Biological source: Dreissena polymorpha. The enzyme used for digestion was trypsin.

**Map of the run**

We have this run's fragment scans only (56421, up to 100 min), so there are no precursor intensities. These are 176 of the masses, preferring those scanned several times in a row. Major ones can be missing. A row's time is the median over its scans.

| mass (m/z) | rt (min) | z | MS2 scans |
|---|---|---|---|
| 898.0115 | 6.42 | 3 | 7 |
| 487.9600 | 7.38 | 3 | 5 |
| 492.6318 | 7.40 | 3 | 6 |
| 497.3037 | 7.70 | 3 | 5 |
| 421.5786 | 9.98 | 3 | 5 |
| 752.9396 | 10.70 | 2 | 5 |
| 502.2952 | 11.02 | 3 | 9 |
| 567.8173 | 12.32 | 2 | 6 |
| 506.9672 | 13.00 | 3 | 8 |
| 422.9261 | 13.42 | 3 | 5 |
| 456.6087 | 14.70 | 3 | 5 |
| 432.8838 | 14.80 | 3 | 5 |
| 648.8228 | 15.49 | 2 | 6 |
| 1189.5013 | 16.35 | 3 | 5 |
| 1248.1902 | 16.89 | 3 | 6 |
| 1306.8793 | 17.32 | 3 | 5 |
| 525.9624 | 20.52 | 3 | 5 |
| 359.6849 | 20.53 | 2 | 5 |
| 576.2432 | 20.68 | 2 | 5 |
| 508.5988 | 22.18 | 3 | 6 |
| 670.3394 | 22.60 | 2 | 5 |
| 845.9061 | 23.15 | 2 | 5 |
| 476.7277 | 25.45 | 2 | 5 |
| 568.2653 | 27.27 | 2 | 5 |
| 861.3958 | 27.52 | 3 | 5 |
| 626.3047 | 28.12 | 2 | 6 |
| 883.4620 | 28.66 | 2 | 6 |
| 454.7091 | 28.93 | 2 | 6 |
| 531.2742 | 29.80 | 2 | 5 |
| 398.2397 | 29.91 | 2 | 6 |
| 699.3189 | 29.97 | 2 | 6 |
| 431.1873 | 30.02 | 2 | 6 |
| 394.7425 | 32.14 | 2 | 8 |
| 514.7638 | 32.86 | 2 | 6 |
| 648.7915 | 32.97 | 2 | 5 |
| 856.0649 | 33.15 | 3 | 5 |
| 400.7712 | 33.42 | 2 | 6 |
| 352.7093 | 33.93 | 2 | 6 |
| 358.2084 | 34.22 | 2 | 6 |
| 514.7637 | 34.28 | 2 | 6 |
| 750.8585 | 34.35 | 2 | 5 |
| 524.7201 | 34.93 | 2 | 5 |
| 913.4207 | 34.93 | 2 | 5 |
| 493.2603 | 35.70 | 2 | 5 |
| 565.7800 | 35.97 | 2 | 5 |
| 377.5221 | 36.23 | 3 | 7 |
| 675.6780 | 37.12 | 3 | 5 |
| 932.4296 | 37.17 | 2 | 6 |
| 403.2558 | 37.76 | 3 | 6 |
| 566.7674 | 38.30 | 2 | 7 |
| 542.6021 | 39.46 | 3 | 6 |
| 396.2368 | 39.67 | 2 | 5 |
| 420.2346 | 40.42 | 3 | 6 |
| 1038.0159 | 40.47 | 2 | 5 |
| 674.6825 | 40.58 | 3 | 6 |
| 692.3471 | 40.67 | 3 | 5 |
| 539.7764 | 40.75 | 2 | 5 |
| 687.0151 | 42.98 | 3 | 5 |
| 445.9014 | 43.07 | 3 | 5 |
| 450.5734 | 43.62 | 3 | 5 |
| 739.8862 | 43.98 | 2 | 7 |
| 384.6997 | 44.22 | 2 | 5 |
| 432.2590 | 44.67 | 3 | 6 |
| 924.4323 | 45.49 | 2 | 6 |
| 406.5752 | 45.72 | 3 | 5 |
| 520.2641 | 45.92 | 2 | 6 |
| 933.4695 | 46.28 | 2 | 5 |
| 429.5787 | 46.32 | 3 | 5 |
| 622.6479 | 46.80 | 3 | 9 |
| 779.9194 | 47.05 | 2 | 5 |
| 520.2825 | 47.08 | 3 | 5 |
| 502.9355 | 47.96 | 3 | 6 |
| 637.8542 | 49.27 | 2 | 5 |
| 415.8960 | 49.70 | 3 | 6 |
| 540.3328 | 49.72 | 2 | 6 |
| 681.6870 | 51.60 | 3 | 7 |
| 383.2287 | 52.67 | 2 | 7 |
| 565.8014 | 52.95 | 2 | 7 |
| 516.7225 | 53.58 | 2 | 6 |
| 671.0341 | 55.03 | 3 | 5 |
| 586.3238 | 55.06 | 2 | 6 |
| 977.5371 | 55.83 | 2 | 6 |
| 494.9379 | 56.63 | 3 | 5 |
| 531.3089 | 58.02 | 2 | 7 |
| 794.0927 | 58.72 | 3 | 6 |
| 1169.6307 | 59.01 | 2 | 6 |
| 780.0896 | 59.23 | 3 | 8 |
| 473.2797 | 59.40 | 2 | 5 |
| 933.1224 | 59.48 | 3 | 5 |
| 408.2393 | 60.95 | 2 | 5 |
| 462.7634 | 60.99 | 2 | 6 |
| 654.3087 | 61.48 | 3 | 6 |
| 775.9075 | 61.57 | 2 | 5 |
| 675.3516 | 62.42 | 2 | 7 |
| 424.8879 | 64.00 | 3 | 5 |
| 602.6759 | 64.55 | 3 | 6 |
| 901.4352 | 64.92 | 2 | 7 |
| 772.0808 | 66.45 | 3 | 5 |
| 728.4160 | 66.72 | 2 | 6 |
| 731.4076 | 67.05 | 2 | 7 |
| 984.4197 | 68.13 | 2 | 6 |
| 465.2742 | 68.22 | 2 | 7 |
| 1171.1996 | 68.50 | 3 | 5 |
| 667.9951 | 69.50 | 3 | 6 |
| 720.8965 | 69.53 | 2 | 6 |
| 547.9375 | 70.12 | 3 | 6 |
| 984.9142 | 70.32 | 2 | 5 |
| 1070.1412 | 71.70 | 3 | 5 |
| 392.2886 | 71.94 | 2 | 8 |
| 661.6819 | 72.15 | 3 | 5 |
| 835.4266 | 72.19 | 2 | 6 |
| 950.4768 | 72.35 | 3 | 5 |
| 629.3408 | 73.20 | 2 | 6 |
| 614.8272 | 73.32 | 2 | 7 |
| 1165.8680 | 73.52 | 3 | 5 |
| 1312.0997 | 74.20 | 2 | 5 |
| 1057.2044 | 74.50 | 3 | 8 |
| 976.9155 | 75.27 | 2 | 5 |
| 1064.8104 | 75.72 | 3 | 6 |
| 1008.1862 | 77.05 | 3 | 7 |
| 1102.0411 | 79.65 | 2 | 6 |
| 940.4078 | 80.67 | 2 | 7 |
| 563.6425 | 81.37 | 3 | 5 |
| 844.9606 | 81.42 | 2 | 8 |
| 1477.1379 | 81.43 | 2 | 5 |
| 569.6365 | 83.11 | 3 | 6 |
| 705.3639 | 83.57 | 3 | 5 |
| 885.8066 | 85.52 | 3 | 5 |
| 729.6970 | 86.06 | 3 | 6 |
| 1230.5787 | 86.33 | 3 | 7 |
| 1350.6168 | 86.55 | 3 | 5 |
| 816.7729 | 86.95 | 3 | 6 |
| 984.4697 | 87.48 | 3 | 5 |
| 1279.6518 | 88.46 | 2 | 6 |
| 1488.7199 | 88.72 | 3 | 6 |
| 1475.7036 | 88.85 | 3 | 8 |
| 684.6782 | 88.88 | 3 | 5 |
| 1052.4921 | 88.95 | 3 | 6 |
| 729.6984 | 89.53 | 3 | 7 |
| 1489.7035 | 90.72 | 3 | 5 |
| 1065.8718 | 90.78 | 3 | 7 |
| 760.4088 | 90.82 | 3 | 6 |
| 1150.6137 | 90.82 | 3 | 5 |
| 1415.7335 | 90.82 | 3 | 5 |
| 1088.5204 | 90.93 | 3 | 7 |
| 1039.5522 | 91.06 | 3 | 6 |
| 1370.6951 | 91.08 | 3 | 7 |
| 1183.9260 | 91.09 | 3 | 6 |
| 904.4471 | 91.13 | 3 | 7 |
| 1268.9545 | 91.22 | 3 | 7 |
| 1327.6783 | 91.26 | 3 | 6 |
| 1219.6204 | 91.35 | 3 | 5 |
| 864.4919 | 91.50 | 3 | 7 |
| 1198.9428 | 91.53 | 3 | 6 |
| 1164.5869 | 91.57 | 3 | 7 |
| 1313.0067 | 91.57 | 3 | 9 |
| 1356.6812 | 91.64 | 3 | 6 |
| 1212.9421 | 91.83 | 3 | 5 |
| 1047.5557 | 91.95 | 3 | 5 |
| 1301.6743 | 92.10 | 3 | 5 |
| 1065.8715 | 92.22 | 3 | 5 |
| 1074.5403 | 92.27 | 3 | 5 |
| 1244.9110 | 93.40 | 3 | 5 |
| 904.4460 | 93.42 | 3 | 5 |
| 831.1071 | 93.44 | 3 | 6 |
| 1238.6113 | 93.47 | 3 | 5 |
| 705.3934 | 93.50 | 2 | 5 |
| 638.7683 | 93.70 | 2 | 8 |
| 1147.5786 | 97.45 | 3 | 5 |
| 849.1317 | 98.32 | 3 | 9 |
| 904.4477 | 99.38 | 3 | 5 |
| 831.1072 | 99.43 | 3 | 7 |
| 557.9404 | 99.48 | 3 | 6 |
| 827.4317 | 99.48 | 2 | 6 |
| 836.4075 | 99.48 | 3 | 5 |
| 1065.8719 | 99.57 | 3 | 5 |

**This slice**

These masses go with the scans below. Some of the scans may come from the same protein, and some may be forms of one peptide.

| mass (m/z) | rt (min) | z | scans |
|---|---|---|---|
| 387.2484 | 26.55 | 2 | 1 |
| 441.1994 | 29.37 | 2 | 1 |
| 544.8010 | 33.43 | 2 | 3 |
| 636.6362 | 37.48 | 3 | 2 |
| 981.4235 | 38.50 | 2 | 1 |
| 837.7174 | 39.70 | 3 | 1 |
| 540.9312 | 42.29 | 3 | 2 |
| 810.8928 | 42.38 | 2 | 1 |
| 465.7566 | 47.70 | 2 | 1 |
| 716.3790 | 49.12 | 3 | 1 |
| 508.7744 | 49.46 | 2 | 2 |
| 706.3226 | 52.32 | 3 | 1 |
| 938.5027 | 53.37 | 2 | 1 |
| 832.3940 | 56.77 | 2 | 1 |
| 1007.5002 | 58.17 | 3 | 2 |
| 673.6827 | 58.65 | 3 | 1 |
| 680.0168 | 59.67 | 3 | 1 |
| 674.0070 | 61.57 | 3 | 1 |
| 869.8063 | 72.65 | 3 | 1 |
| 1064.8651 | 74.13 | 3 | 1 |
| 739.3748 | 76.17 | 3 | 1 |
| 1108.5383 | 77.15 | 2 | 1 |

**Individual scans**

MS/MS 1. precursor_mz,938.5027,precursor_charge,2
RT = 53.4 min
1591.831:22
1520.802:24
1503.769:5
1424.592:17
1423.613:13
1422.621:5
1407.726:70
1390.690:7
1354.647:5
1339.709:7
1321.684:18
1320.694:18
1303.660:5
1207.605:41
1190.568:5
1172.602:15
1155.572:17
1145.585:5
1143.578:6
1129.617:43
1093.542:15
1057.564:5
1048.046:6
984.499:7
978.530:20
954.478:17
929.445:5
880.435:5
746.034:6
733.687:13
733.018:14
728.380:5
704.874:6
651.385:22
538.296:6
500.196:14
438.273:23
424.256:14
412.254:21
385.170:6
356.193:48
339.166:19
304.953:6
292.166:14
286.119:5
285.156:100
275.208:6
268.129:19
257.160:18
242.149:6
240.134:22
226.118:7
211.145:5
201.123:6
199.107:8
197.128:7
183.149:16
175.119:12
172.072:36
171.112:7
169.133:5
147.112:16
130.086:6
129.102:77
Best hit: NGLALSLNDNNVNVYKK
Estimated probability: 0.99
Protein: Actin-related protein 2/3 complex subunit (DPMN_024500, A0A9D4RBN6)
Peak annotations: 147.112 y_1+; 275.208 y_2+; 438.273 y_3+; 651.385 y_5+; 978.530 y_8+; 1207.605 y_10+; 1320.694 y_11+; 1407.726 y_12+; 1520.802 y_13+; 1591.831 y_14+; 172.072 b_2+; 285.156 b_3+; 356.193 b_4+; 129.102 y_1-H2O+; 130.086 y_1-NH3+; 1190.568 y_10-NH3+; 1303.660 y_11-NH3+; 1390.690 y_12-NH3+; 1503.769 y_13-NH3+; 268.129 b_3-NH3+; 339.166 b_4-NH3+; 538.296 b_6-H2O+; 257.160 a_3+; 171.112 internal GL; 201.123 internal LS; 242.149 internal GLA; 292.166 internal YK

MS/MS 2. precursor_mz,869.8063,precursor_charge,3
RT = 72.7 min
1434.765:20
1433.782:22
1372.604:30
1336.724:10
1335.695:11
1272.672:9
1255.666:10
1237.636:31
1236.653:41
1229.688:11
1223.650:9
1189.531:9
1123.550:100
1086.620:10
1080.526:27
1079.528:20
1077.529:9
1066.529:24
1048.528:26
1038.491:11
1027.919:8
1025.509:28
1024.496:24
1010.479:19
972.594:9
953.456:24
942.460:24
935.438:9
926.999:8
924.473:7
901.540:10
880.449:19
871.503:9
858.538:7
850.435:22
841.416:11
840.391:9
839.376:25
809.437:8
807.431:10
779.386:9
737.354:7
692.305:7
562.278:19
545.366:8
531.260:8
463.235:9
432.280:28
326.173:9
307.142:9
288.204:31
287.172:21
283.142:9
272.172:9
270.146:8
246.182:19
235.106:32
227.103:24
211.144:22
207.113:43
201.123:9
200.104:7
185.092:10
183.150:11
Best hit: LAWVGHDSSIGIVDAANGQK[Carbamyl]LSVVK
Estimated probability: 0.90
Protein: Actin-related protein 2/3 complex subunit (DPMN_024500, A0A9D4RBN6)
Peak annotations: 246.182 y_2+; 432.280 y_4+; 545.366 y_5+; 901.540 y_8+; 1086.620 y_10+; 1272.672 y_12+; 871.503 y_17++; 779.386 b_7+; 953.456 b_9+; 1066.529 b_10+; 1123.550 b_11+; 562.278 b_11++; 1236.653 b_12+; 1335.695 b_13+; 1255.666 y_12-NH3+; 935.438 b_9-H2O+; 1048.528 b_10-H2O+

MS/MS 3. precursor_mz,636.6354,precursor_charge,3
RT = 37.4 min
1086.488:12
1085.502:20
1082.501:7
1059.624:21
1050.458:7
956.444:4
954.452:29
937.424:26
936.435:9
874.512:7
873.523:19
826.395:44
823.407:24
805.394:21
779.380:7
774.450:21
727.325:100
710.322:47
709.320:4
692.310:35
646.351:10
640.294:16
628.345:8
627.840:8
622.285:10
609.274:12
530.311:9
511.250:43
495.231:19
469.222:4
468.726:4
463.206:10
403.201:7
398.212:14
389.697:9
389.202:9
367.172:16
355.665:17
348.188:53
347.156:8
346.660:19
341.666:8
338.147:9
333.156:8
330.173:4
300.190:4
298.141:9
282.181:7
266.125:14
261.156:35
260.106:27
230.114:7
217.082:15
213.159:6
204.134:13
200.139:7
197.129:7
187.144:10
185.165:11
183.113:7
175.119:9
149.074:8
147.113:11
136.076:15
Best hit: TQHQNTIMQVSEYSGGK
Estimated probability: 0.99
Protein: Actin-related protein 2/3 complex subunit (DPMN_024500, A0A9D4RBN6)
Peak annotations: 147.113 y_1+; 204.134 y_2+; 261.156 y_3+; 348.188 y_4+; 511.250 y_5+; 640.294 y_6+; 727.325 y_7+; 826.395 y_8+; 1085.502 y_10+; 230.114 b_2+; 367.172 b_3+; 495.231 b_4+; 609.274 b_5+; 710.322 b_6+; 355.665 b_6++; 823.407 b_7+; 954.452 b_8+; 1082.501 b_9+; 330.173 y_4-H2O+; 622.285 y_6-H2O+; 709.320 y_7-H2O+; 692.310 b_6-H2O+; 346.660 b_6-H2O++; 805.394 b_7-H2O+; 403.201 b_7-H2O++; 936.435 b_8-H2O+; 937.424 b_8-NH3+; 468.726 b_8-H2O++; 217.082 internal SE; 260.106 internal MQ; 266.125 internal QH; 136.076 immonium Y

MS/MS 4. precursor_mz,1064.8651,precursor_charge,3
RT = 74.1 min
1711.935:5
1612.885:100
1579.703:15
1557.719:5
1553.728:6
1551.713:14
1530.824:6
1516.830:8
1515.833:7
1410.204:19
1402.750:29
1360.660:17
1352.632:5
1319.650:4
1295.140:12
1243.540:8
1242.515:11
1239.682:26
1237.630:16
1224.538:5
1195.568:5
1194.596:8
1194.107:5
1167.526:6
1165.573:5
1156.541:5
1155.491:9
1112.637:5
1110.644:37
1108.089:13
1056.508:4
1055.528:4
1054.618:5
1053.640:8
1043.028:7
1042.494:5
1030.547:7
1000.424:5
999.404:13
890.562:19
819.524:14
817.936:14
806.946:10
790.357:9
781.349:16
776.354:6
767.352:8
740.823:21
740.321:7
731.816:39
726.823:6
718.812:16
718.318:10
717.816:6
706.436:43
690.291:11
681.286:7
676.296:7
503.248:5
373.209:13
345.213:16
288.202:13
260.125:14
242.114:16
Best hit: no peptide assigned

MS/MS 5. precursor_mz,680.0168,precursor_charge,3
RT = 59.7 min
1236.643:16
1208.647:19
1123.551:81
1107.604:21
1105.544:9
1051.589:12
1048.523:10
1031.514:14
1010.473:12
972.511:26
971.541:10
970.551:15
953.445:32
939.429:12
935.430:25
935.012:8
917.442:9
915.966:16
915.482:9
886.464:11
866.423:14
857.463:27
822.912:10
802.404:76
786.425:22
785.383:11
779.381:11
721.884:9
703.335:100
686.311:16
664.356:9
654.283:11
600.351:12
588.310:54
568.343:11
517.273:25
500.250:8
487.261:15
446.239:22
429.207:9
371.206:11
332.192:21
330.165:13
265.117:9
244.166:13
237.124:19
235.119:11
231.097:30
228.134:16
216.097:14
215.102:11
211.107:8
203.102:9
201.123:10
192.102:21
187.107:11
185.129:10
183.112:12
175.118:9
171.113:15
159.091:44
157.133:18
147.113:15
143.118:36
Against scan 2, this peptide measures about 569.37 Da lighter. The peaks in common include that scan's b_7+, b_9+, b_11+ and b_12+.
Best hit: LAWVGHDSSIGIVDAANGQK
Estimated probability: 0.99
Protein: Actin-related protein 2/3 complex subunit (DPMN_024500, A0A9D4RBN6)
Peak annotations: 147.113 y_1+; 332.192 y_3+; 446.239 y_4+; 517.273 y_5+; 588.310 y_6+; 703.335 y_7+; 802.404 y_8+; 915.482 y_9+; 972.511 y_10+; 185.129 b_2+; 371.206 b_3+; 664.356 b_6+; 779.381 b_7+; 866.423 b_8+; 953.445 b_9+; 1123.551 b_11+; 1236.643 b_12+; 429.207 y_4-NH3+; 500.250 y_5-NH3+; 686.311 y_7-NH3+; 785.383 y_8-NH3+; 935.430 b_9-H2O+; 1048.523 b_10-H2O+; 1105.544 b_11-H2O+; 157.133 a_2+; 1208.647 a_12+; 143.118 internal IG-CO; 171.113 internal IG; 183.112 internal SI-H2O; 187.107 internal VD-CO; 201.123 internal SI; 215.102 internal VD; 159.091 immonium W

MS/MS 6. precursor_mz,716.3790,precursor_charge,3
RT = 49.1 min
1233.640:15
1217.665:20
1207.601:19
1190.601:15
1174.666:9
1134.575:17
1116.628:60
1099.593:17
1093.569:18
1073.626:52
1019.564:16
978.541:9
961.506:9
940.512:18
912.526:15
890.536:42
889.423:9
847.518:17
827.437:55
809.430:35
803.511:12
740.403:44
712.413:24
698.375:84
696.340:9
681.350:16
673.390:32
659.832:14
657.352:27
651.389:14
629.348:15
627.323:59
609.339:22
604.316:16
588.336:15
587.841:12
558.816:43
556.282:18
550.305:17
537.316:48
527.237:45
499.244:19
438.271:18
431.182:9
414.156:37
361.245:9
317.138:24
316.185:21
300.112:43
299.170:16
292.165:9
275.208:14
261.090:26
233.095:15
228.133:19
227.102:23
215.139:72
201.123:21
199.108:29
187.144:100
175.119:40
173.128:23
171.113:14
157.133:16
Against scan 1, the neutral mass is about 271.12 Da heavier. Shared peaks include scan 1's y_2+, y_3+, y_5+, y_8+ and y_10+. Moved by the same mass: that scan's b_3+ to 556.282 (b_5+ here), b_4+ to 627.323 (b_6+ here).
Best hit: DRNGLALSLNDNNVNVYKK
Estimated probability: 0.99
Protein: Actin-related protein 2/3 complex subunit (DPMN_024500, A0A9D4RBN6)
Peak annotations: 275.208 y_2+; 438.271 y_3+; 651.389 y_5+; 978.541 y_8+; 1093.569 y_9+; 1207.601 y_10+; 604.316 y_10++; 556.282 b_5+; 627.323 b_6+; 740.403 b_7+; 827.437 b_8+; 940.512 b_9+; 961.506 y_8-NH3+; 1190.601 y_10-NH3+; 809.430 b_8-H2O+; 712.413 a_7+; 912.526 a_9+

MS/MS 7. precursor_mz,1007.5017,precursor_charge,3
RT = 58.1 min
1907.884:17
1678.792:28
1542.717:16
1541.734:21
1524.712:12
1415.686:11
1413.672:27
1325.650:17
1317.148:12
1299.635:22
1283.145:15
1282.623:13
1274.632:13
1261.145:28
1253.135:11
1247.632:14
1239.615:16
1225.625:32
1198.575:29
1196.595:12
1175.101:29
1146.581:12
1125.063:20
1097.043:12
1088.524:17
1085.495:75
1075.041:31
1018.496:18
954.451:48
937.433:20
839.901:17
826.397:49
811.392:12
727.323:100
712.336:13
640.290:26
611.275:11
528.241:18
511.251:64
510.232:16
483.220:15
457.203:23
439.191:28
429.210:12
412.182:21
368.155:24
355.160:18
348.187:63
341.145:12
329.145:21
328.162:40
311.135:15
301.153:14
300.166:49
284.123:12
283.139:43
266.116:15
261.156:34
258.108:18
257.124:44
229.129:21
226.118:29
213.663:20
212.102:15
Best hit: unknown

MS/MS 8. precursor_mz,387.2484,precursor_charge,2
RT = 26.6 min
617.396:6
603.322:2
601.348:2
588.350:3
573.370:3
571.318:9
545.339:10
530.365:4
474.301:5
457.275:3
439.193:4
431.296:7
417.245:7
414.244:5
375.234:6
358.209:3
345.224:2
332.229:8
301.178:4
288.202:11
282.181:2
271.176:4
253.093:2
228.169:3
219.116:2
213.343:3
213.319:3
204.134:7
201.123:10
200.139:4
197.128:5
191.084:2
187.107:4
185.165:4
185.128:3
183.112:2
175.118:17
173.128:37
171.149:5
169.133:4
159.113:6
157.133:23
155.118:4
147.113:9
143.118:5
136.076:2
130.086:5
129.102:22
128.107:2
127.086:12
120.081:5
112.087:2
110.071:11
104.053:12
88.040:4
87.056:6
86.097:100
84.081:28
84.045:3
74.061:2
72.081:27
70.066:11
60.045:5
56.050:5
Best hit: LSVVK[Carbamyl]GK
Estimated probability: 0.75
Close rivals: something unlisted 0.25
Protein: Actin-related protein 2/3 complex subunit (DPMN_024500, A0A9D4RBN6), if the peptide is right
Peak annotations: 147.113 y_1+; 204.134 y_2+; 375.234 y_3+; 474.301 y_4+; 573.370 y_5+; 201.123 b_2+; 129.102 y_1-H2O+; 130.086 y_1-NH3+; 187.107 y_2-NH3+; 358.209 y_3-NH3+; 457.275 y_4-NH3+; 183.112 b_2-H2O+; 282.181 b_3-H2O+; 173.128 a_2+; 271.176 internal VK[Carbamyl]; 60.045 immonium S; 72.081 immonium V; 84.081 immonium K-NH3; 86.097 immonium L/I

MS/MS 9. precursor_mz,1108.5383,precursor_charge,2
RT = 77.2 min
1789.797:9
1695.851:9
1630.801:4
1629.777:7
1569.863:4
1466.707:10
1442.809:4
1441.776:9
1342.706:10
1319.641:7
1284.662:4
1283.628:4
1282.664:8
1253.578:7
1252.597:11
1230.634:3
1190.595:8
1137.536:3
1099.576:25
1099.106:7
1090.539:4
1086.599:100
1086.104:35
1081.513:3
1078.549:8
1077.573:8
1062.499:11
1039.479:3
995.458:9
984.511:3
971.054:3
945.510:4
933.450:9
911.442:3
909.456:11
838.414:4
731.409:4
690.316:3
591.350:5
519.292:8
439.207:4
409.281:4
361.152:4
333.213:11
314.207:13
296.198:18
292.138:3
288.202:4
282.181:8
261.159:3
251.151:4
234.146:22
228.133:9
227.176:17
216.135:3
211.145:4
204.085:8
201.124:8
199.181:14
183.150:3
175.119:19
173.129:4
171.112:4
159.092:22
Best hit: LISIC[Carbamidomethyl]YFEKENNWWVSK
Estimated probability: 0.90
Protein: Actin-related protein 2/3 complex subunit (DPMN_024500, A0A9D4RBN6)
Peak annotations: 234.146 y_2+; 333.213 y_3+; 519.292 y_4+; 933.450 y_7+; 1062.499 y_8+; 1190.595 y_9+; 1319.641 y_10+; 1466.707 y_11+; 1629.777 y_12+; 1789.797 y_13+; 995.458 y_15++; 227.176 b_2+; 314.207 b_3+; 1283.628 b_10+; 216.135 y_2-H2O+; 296.198 b_3-H2O+; 409.281 b_4-H2O+; 199.181 a_2+; 361.152 internal SIC[Carbamidomethyl]; 159.092 immonium W

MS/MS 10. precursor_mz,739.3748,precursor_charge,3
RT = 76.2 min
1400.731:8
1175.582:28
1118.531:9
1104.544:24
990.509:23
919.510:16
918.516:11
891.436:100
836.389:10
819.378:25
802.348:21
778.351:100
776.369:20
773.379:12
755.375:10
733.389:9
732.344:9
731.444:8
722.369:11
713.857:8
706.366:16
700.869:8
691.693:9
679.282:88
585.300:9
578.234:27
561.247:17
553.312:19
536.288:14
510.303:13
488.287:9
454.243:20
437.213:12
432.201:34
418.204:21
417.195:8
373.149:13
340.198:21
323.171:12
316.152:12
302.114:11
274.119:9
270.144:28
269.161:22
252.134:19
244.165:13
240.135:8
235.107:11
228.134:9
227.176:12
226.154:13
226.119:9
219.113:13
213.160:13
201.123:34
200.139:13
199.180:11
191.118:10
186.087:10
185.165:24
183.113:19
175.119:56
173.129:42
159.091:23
Best hit: VTSIDWAPK[Carbamyl]ANVLVTC[Carbamidomethyl]GADR
Estimated probability: 0.90
Protein: Actin-related protein 2/3 complex subunit (DPMN_024500, A0A9D4RBN6)
Peak annotations: 175.119 y_1+; 418.204 y_4+; 578.234 y_5+; 679.282 y_6+; 778.351 y_7+; 891.436 y_8+; 990.509 y_9+; 1104.544 y_10+; 1175.582 y_11+; 722.369 y_13++; 201.123 b_2+; 773.379 b_7+; 437.213 y_8-H2O++; 713.857 y_13-NH3++; 183.113 b_2-H2O+; 270.144 b_3-H2O+; 755.375 b_7-H2O+; 173.129 a_2+; 185.165 internal VL-CO; 186.087 internal AN; 213.160 internal VL; 269.161 internal PK[Carbamyl]; 274.119 internal DW-CO; 302.114 internal DW; 316.152 internal SID; 340.198 internal APK[Carbamyl]; 373.149 internal DWA; 417.195 internal TSID; 454.243 internal PK[Carbamyl]AN; 553.312 internal PK[Carbamyl]ANV; 159.091 immonium W

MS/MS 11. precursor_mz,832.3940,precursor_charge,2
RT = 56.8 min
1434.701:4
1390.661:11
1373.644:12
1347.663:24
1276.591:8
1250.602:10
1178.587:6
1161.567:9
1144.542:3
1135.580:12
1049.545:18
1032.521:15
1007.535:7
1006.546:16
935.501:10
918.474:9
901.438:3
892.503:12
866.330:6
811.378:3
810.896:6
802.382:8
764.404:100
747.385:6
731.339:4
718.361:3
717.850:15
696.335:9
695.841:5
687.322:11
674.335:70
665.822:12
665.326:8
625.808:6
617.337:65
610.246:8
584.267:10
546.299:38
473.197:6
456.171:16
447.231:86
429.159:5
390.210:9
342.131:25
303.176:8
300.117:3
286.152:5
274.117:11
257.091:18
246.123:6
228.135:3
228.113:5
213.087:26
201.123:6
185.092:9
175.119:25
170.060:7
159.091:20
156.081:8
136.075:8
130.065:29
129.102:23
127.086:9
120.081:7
Best hit: unknown

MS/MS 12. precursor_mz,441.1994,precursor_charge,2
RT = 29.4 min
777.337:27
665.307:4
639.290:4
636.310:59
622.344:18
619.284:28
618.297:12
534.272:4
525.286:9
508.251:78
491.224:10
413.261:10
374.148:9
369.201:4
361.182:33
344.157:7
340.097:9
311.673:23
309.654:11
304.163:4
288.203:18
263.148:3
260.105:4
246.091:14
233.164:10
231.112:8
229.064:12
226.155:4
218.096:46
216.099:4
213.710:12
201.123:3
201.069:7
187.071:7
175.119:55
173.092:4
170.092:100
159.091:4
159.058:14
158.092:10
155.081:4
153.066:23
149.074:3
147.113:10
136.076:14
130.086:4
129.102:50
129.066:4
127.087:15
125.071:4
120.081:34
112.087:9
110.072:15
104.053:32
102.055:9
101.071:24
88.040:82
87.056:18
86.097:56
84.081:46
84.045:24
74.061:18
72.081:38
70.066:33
Best hit: NMQFGER
Estimated probability: 0.99
Protein: Secretory carrier-associated membrane protein (DPMN_110234, A0A9D4KBR6)
Peak annotations: 175.119 y_1+; 304.163 y_2+; 361.182 y_3+; 508.251 y_4+; 636.310 y_5+; 246.091 b_2+; 374.148 b_3+; 158.092 y_1-NH3+; 344.157 y_3-NH3+; 491.224 y_4-NH3+; 618.297 y_5-H2O+; 619.284 y_5-NH3+; 309.654 y_5-H2O++; 229.064 b_2-NH3+; 87.056 a_1+; 218.096 a_2+; 84.045 immonium E-H2O; 101.071 immonium Q; 102.055 immonium E; 104.053 immonium M; 112.087 immonium R-NH3; 120.081 immonium F

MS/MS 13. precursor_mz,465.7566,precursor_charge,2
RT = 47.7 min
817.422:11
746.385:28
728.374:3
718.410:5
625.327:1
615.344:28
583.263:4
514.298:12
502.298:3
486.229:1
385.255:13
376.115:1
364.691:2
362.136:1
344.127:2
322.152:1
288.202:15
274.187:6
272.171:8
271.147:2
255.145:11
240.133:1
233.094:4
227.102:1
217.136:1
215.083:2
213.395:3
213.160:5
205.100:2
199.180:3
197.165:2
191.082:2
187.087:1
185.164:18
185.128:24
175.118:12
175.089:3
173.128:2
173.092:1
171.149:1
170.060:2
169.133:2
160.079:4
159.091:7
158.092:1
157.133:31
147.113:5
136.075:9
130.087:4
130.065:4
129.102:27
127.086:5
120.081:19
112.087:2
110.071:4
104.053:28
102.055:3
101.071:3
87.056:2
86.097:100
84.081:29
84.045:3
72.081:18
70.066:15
Best hit: LAMTELPR
Estimated probability: 0.99
Protein: Rho GTPase activating protein (DPMN_032732, A0A9D4RJ70)
Peak annotations: 175.118 y_1+; 272.171 y_2+; 385.255 y_3+; 514.298 y_4+; 615.344 y_5+; 746.385 y_6+; 817.422 y_7+; 185.128 b_2+; 158.092 y_1-NH3+; 255.145 y_2-NH3+; 728.374 y_6-H2O+; 364.691 y_6-H2O++; 157.133 a_2+; 205.100 internal MT-CO; 215.083 internal MT-H2O; 233.094 internal MT; 344.127 internal MTE-H2O; 362.136 internal MTE; 70.066 immonium P; 84.045 immonium E-H2O; 86.097 immonium L/I; 102.055 immonium E; 104.053 immonium M; 112.087 immonium R-NH3

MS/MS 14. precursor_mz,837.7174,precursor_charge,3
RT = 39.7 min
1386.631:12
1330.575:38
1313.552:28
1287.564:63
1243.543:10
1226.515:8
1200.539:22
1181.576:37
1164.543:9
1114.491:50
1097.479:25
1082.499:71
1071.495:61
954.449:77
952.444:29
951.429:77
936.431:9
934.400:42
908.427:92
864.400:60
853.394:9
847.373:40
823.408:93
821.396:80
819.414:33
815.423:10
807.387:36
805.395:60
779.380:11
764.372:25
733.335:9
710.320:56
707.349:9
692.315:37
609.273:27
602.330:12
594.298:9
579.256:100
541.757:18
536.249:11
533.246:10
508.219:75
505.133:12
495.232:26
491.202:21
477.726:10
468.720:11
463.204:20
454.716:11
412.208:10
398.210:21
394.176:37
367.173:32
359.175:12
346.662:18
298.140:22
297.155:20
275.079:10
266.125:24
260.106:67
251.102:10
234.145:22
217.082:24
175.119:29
Best hit: unknown

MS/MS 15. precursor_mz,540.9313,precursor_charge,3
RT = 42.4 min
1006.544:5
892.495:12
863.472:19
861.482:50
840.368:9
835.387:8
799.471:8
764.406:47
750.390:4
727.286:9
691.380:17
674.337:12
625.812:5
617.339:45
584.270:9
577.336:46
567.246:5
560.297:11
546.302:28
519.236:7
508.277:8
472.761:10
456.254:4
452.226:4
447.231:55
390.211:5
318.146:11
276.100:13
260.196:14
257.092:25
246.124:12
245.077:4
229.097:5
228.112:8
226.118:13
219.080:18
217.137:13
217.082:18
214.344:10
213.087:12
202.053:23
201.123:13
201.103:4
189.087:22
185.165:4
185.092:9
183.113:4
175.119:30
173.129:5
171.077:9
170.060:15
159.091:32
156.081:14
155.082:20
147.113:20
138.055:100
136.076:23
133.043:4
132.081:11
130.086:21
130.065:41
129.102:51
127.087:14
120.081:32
Best hit: WSPDENKFAVGSGAR
Estimated probability: 0.99
Protein: Actin-related protein 2/3 complex subunit (DPMN_024500, A0A9D4RBN6)
Peak annotations: 175.119 y_1+; 390.211 y_4+; 447.231 y_5+; 546.302 y_6+; 617.339 y_7+; 764.406 y_8+; 892.495 y_9+; 1006.544 y_10+; 625.812 y_12++; 674.337 y_13++; 246.124 a_2+; 584.270 internal PDENK; 120.081 immonium F; 159.091 immonium W

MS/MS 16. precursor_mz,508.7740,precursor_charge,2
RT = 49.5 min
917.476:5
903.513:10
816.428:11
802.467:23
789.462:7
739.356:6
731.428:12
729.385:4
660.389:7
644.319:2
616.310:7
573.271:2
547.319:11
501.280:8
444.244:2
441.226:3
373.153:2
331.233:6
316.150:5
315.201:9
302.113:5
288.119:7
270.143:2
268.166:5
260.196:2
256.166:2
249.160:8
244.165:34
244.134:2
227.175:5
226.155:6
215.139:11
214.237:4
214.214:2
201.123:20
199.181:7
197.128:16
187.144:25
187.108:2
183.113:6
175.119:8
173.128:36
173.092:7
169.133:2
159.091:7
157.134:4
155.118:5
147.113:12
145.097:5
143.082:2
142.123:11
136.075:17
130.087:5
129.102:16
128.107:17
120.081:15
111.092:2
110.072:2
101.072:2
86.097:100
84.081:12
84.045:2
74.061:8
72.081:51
Best hit: VTSIDWAPK
Estimated probability: 0.99
Protein: Actin-related protein 2/3 complex subunit (DPMN_024500, A0A9D4RBN6)
Peak annotations: 147.113 y_1+; 244.165 y_2+; 315.201 y_3+; 501.280 y_4+; 616.310 y_5+; 729.385 y_6+; 816.428 y_7+; 917.476 y_8+; 201.123 b_2+; 129.102 y_1-H2O+; 130.087 y_1-NH3+; 226.155 y_2-H2O+; 183.113 b_2-H2O+; 270.143 b_3-H2O+; 173.128 a_2+; 302.113 internal DW; 316.150 internal SID; 373.153 internal DWA; 72.081 immonium V; 74.061 immonium T; 84.081 immonium K-NH3; 86.097 immonium L/I; 159.091 immonium W
Likely interfering peptide: ITAALSEALK, charge 2, m/z 508.80; its peaks: 215.139 b_2+; 260.196 y_2+; 331.233 y_3+; 660.389 y_6+; 731.428 y_7+; 802.467 y_8+; 903.513 y_9+

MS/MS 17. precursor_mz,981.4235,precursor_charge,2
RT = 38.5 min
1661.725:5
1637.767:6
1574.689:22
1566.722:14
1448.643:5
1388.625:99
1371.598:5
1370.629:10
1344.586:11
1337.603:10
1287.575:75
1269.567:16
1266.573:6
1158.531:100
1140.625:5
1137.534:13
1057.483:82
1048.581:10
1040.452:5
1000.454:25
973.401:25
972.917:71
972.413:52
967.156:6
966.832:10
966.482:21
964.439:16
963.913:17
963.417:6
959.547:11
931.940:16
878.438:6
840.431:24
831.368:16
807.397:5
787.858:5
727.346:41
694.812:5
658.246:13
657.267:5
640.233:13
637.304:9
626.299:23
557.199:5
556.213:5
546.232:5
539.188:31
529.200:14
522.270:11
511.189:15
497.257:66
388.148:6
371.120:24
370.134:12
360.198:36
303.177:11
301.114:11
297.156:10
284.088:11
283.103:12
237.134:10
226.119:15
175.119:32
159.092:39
Best hit: QGDSWTETGC[Carbamidomethyl]LTEHGQR
Estimated probability: 0.99
Protein: Actin-related protein 2/3 complex subunit (DPMN_024500, A0A9D4RBN6)
Peak annotations: 175.119 y_1+; 303.177 y_2+; 360.198 y_3+; 497.257 y_4+; 626.299 y_5+; 727.346 y_6+; 840.431 y_7+; 1000.454 y_8+; 1057.483 y_9+; 1158.531 y_10+; 1287.575 y_11+; 1388.625 y_12+; 694.812 y_12++; 1574.689 y_13+; 787.858 y_13++; 1661.725 y_14+; 831.368 y_14++; 301.114 b_3+; 388.148 b_4+; 1040.452 y_9-NH3+; 1269.567 y_11-H2O+; 1371.598 y_12-NH3+; 283.103 b_3-H2O+; 284.088 b_3-NH3+; 370.134 b_4-H2O+; 371.120 b_4-NH3+; 556.213 b_5-H2O+; 557.199 b_5-NH3+; 657.267 b_6-H2O+; 658.246 b_6-NH3+; 972.413 precursor-H2O++; 972.917 precursor-NH3++; 159.092 immonium W

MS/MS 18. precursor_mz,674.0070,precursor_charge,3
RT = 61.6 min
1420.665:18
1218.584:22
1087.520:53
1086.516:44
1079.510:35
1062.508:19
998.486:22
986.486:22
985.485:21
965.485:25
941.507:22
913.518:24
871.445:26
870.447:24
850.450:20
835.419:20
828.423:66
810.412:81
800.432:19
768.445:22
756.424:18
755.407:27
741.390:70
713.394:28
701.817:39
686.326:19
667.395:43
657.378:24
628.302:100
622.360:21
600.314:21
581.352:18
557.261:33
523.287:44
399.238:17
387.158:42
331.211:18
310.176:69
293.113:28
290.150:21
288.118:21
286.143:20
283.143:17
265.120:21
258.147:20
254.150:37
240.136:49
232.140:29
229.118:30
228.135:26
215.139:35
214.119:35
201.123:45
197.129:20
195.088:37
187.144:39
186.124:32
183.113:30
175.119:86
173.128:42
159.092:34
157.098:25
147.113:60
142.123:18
Best hit: DRN[Deamidated]GLALSLNDNNVNVYK
Estimated probability: 0.95
Protein: Actin-related protein 2/3 complex subunit (DPMN_024500, A0A9D4RBN6)
Peak annotations: 147.113 y_1+; 310.176 y_2+; 523.287 y_4+; 622.360 y_5+; 850.450 y_7+; 965.485 y_8+; 1079.510 y_9+; 387.158 b_3+; 557.261 b_5+; 628.302 b_6+; 741.390 b_7+; 828.423 b_8+; 941.507 b_9+; 810.412 b_8-H2O+; 600.314 a_6+; 713.394 a_7+

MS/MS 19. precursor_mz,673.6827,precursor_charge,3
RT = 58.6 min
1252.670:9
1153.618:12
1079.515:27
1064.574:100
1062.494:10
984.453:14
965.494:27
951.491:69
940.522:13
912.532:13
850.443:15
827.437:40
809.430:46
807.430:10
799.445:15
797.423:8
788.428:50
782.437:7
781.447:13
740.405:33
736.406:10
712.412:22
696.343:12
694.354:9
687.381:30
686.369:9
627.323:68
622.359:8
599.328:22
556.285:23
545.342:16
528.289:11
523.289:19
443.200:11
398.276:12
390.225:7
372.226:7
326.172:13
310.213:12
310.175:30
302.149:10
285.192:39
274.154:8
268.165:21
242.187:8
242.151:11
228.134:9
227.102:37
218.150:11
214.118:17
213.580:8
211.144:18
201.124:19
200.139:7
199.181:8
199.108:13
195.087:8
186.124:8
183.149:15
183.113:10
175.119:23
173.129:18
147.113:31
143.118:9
Against scan 18, this peptide measures about 0.97 Da lighter. The peaks in common include that scan's y_1+, y_2+, y_4+, y_5+, y_7+ and y_9+. Shifted by that mass: scan 18's b_5+ to 556.285, b_6+ to 627.323, b_7+ to 740.405, b_8+ to 827.437, b_9+ to 940.522.
Best hit: DRNGLALSLNDNNVNVYK
Estimated probability: 0.99
Protein: Actin-related protein 2/3 complex subunit (DPMN_024500, A0A9D4RBN6)
Peak annotations: 147.113 y_1+; 310.175 y_2+; 523.289 y_4+; 622.359 y_5+; 736.406 y_6+; 850.443 y_7+; 1079.515 y_9+; 443.200 b_4+; 556.285 b_5+; 627.323 b_6+; 740.405 b_7+; 827.437 b_8+; 940.522 b_9+; 1062.494 y_9-NH3+; 809.430 b_8-H2O+; 528.289 a_5+; 599.328 a_6+; 712.412 a_7+; 799.445 a_8+; 912.532 a_9+; 242.151 internal GLA

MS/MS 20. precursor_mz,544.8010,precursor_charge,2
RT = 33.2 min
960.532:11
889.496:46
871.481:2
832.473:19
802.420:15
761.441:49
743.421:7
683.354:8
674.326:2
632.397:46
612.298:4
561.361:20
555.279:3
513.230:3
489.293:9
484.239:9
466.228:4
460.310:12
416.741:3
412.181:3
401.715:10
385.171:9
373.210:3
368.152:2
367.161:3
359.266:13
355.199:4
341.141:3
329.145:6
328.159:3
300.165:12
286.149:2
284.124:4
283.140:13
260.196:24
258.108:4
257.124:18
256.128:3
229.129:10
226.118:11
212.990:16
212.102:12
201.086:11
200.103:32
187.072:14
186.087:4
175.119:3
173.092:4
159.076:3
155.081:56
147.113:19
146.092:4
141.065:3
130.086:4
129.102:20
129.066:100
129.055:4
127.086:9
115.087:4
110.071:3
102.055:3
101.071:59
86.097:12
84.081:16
Best hit: GAAGAEATTVLK
Estimated probability: 0.99
Protein: Actin-related protein 2/3 complex subunit (DPMN_024500, A0A9D4RBN6)
Peak annotations: 147.113 y_1+; 260.196 y_2+; 359.266 y_3+; 460.310 y_4+; 561.361 y_5+; 632.397 y_6+; 761.441 y_7+; 832.473 y_8+; 416.741 y_8++; 889.496 y_9+; 960.532 y_10+; 129.066 b_2+; 200.103 b_3+; 257.124 b_4+; 328.159 b_5+; 129.102 y_1-H2O+; 130.086 y_1-NH3+; 743.421 y_7-H2O+; 871.481 y_9-H2O+; 101.071 a_2+; 229.129 a_4+; 300.165 a_5+; 155.081 internal AT-H2O; 173.092 internal AT; 201.086 internal AE; 258.108 internal GAE; 329.145 internal AGAE; 373.210 internal ATTV; 84.081 immonium K-NH3; 86.097 immonium L/I; 102.055 immonium E

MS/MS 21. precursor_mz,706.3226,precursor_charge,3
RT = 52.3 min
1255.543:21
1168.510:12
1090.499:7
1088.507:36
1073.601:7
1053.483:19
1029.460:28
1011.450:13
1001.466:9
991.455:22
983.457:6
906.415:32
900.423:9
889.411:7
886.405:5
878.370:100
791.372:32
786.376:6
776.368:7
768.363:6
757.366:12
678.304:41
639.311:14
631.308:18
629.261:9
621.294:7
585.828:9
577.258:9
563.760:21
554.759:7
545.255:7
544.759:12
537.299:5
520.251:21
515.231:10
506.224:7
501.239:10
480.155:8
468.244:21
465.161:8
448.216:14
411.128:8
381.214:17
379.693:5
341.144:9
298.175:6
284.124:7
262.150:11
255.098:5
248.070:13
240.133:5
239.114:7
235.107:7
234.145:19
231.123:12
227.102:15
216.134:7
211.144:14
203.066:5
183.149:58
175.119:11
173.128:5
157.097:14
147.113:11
Best hit: [Acetyl]-TEKHTFGGEPISC[Carbamidomethyl]YSFSK
Estimated probability: 0.90
Protein: Actin-related protein 2/3 complex subunit (DPMN_024500, A0A9D4RBN6)
Peak annotations: 147.113 y_1+; 234.145 y_2+; 381.214 y_3+; 468.244 y_4+; 631.308 y_5+; 878.370 y_7+; 991.455 y_8+; 1088.507 y_9+; 544.759 y_9++; 639.311 b_5+; 786.376 b_6+; 900.423 b_8+; 1029.460 b_9+; 515.231 b_9++; 563.760 b_10++; 216.134 y_2-H2O+; 255.098 b_2-H2O+; 520.251 b_4-H2O+; 621.294 b_5-H2O+; 768.363 b_6-H2O+; 1011.450 b_9-H2O+; 506.224 b_9-H2O++; 554.759 b_10-H2O++; 1001.466 a_9+; 183.149 internal PI-CO; 211.144 internal PI; 227.102 internal EP; 235.107 internal SF; 239.114 internal HT; 248.070 internal SC[Carbamidomethyl]; 284.124 internal GEP; 298.175 internal PIS; 341.144 internal GGEP
Likely interfering peptide: GVSDFDITEGESR, charge 2, m/z 706.32; its peaks: 157.097 b_2+; 175.119 y_1+; 262.150 y_2+; 448.216 y_4+; 577.258 y_5+; 678.304 y_6+; 906.415 y_8+; 1053.483 y_9+; 1168.510 y_10+; 1255.543 y_11+

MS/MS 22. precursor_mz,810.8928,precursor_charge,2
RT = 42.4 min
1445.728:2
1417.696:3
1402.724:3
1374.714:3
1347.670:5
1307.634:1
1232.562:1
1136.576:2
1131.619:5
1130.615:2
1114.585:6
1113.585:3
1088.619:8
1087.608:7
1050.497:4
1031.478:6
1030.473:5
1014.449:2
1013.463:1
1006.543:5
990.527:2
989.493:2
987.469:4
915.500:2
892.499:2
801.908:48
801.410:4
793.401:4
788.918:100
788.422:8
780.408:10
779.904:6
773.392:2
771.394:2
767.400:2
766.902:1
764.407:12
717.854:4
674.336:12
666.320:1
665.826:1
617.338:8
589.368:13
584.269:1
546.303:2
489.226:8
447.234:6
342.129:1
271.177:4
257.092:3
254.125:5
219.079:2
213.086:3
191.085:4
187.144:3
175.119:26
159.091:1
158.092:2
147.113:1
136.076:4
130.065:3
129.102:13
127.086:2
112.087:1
The same neutral mass as scan 15, at another charge and at about the same time. Recurring here: scan 15's y_1+, y_5+, y_6+, y_7+, y_8+, y_9+, y_10+ and y_13++.
Best hit: WSPDENKFAVGSGAR
Estimated probability: 0.99
Protein: Actin-related protein 2/3 complex subunit (DPMN_024500, A0A9D4RBN6)
Peak annotations: 175.119 y_1+; 447.234 y_5+; 546.303 y_6+; 617.338 y_7+; 764.407 y_8+; 892.499 y_9+; 1006.543 y_10+; 1347.670 y_13+; 674.336 y_13++; 717.854 y_14++; 158.092 y_1-NH3+; 665.826 y_13-NH3++; 342.129 internal PDE; 584.269 internal PDENK; 112.087 immonium R-NH3; 159.091 immonium W

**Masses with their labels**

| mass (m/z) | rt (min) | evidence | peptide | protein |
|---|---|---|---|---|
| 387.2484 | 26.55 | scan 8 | LSVVK[Carbamyl]GK (uncertain) | Actin-related protein 2/3 complex subunit (A0A9D4RBN6), if the peptide is right |
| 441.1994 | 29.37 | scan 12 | NMQFGER | Secretory carrier-associated membrane protein (A0A9D4KBR6) |
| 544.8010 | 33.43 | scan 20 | GAAGAEATTVLK | Actin-related protein 2/3 complex subunit (A0A9D4RBN6) |
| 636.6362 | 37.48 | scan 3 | TQHQNTIMQVSEYSGGK | Actin-related protein 2/3 complex subunit (A0A9D4RBN6) |
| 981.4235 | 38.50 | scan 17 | QGDSWTETGC[Carbamidomethyl]LTEHGQR | Actin-related protein 2/3 complex subunit (A0A9D4RBN6) |
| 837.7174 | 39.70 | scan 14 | no label | - |
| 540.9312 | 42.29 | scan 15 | WSPDENKFAVGSGAR | Actin-related protein 2/3 complex subunit (A0A9D4RBN6) |
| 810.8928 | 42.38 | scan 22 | WSPDENKFAVGSGAR | Actin-related protein 2/3 complex subunit (A0A9D4RBN6) |
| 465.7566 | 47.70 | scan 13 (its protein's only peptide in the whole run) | LAMTELPR | Rho GTPase activating protein (A0A9D4RJ70) (rests on one peptide) |
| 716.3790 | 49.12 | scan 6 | DRNGLALSLNDNNVNVYKK | Actin-related protein 2/3 complex subunit (A0A9D4RBN6) |
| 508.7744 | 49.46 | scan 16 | VTSIDWAPK | Actin-related protein 2/3 complex subunit (A0A9D4RBN6) |
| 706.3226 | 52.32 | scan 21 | [Acetyl]-TEKHTFGGEPISC[Carbamidomethyl]YSFSK | Actin-related protein 2/3 complex subunit (A0A9D4RBN6) |
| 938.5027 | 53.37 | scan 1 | NGLALSLNDNNVNVYKK | Actin-related protein 2/3 complex subunit (A0A9D4RBN6) |
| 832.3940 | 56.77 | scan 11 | no label | - |
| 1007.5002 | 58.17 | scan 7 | no label | - |
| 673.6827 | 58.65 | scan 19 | DRNGLALSLNDNNVNVYK | Actin-related protein 2/3 complex subunit (A0A9D4RBN6) |
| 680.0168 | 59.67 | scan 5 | LAWVGHDSSIGIVDAANGQK | Actin-related protein 2/3 complex subunit (A0A9D4RBN6) |
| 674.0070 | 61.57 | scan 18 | DRN[Deamidated]GLALSLNDNNVNVYK | Actin-related protein 2/3 complex subunit (A0A9D4RBN6) |
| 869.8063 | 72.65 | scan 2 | LAWVGHDSSIGIVDAANGQK[Carbamyl]LSVVK | Actin-related protein 2/3 complex subunit (A0A9D4RBN6) |
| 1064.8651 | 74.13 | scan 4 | no label | - |
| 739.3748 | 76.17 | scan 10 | VTSIDWAPK[Carbamyl]ANVLVTC[Carbamidomethyl]GADR | Actin-related protein 2/3 complex subunit (A0A9D4RBN6) |
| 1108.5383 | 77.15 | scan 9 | LISIC[Carbamidomethyl]YFEKENNWWVSK | Actin-related protein 2/3 complex subunit (A0A9D4RBN6) |

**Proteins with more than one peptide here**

- Scans 1, 2, 3, 5, 6, 9, 10, 15, 16, 17, 18, 19, 20, 21 and 22: 13 peptides of Actin-related protein 2/3 complex subunit (DPMN_024500, A0A9D4RBN6). These scans cover residues 2-75, 105-136, 219-243 and 310-338 of its 371 residues. Scan 8 may belong here too.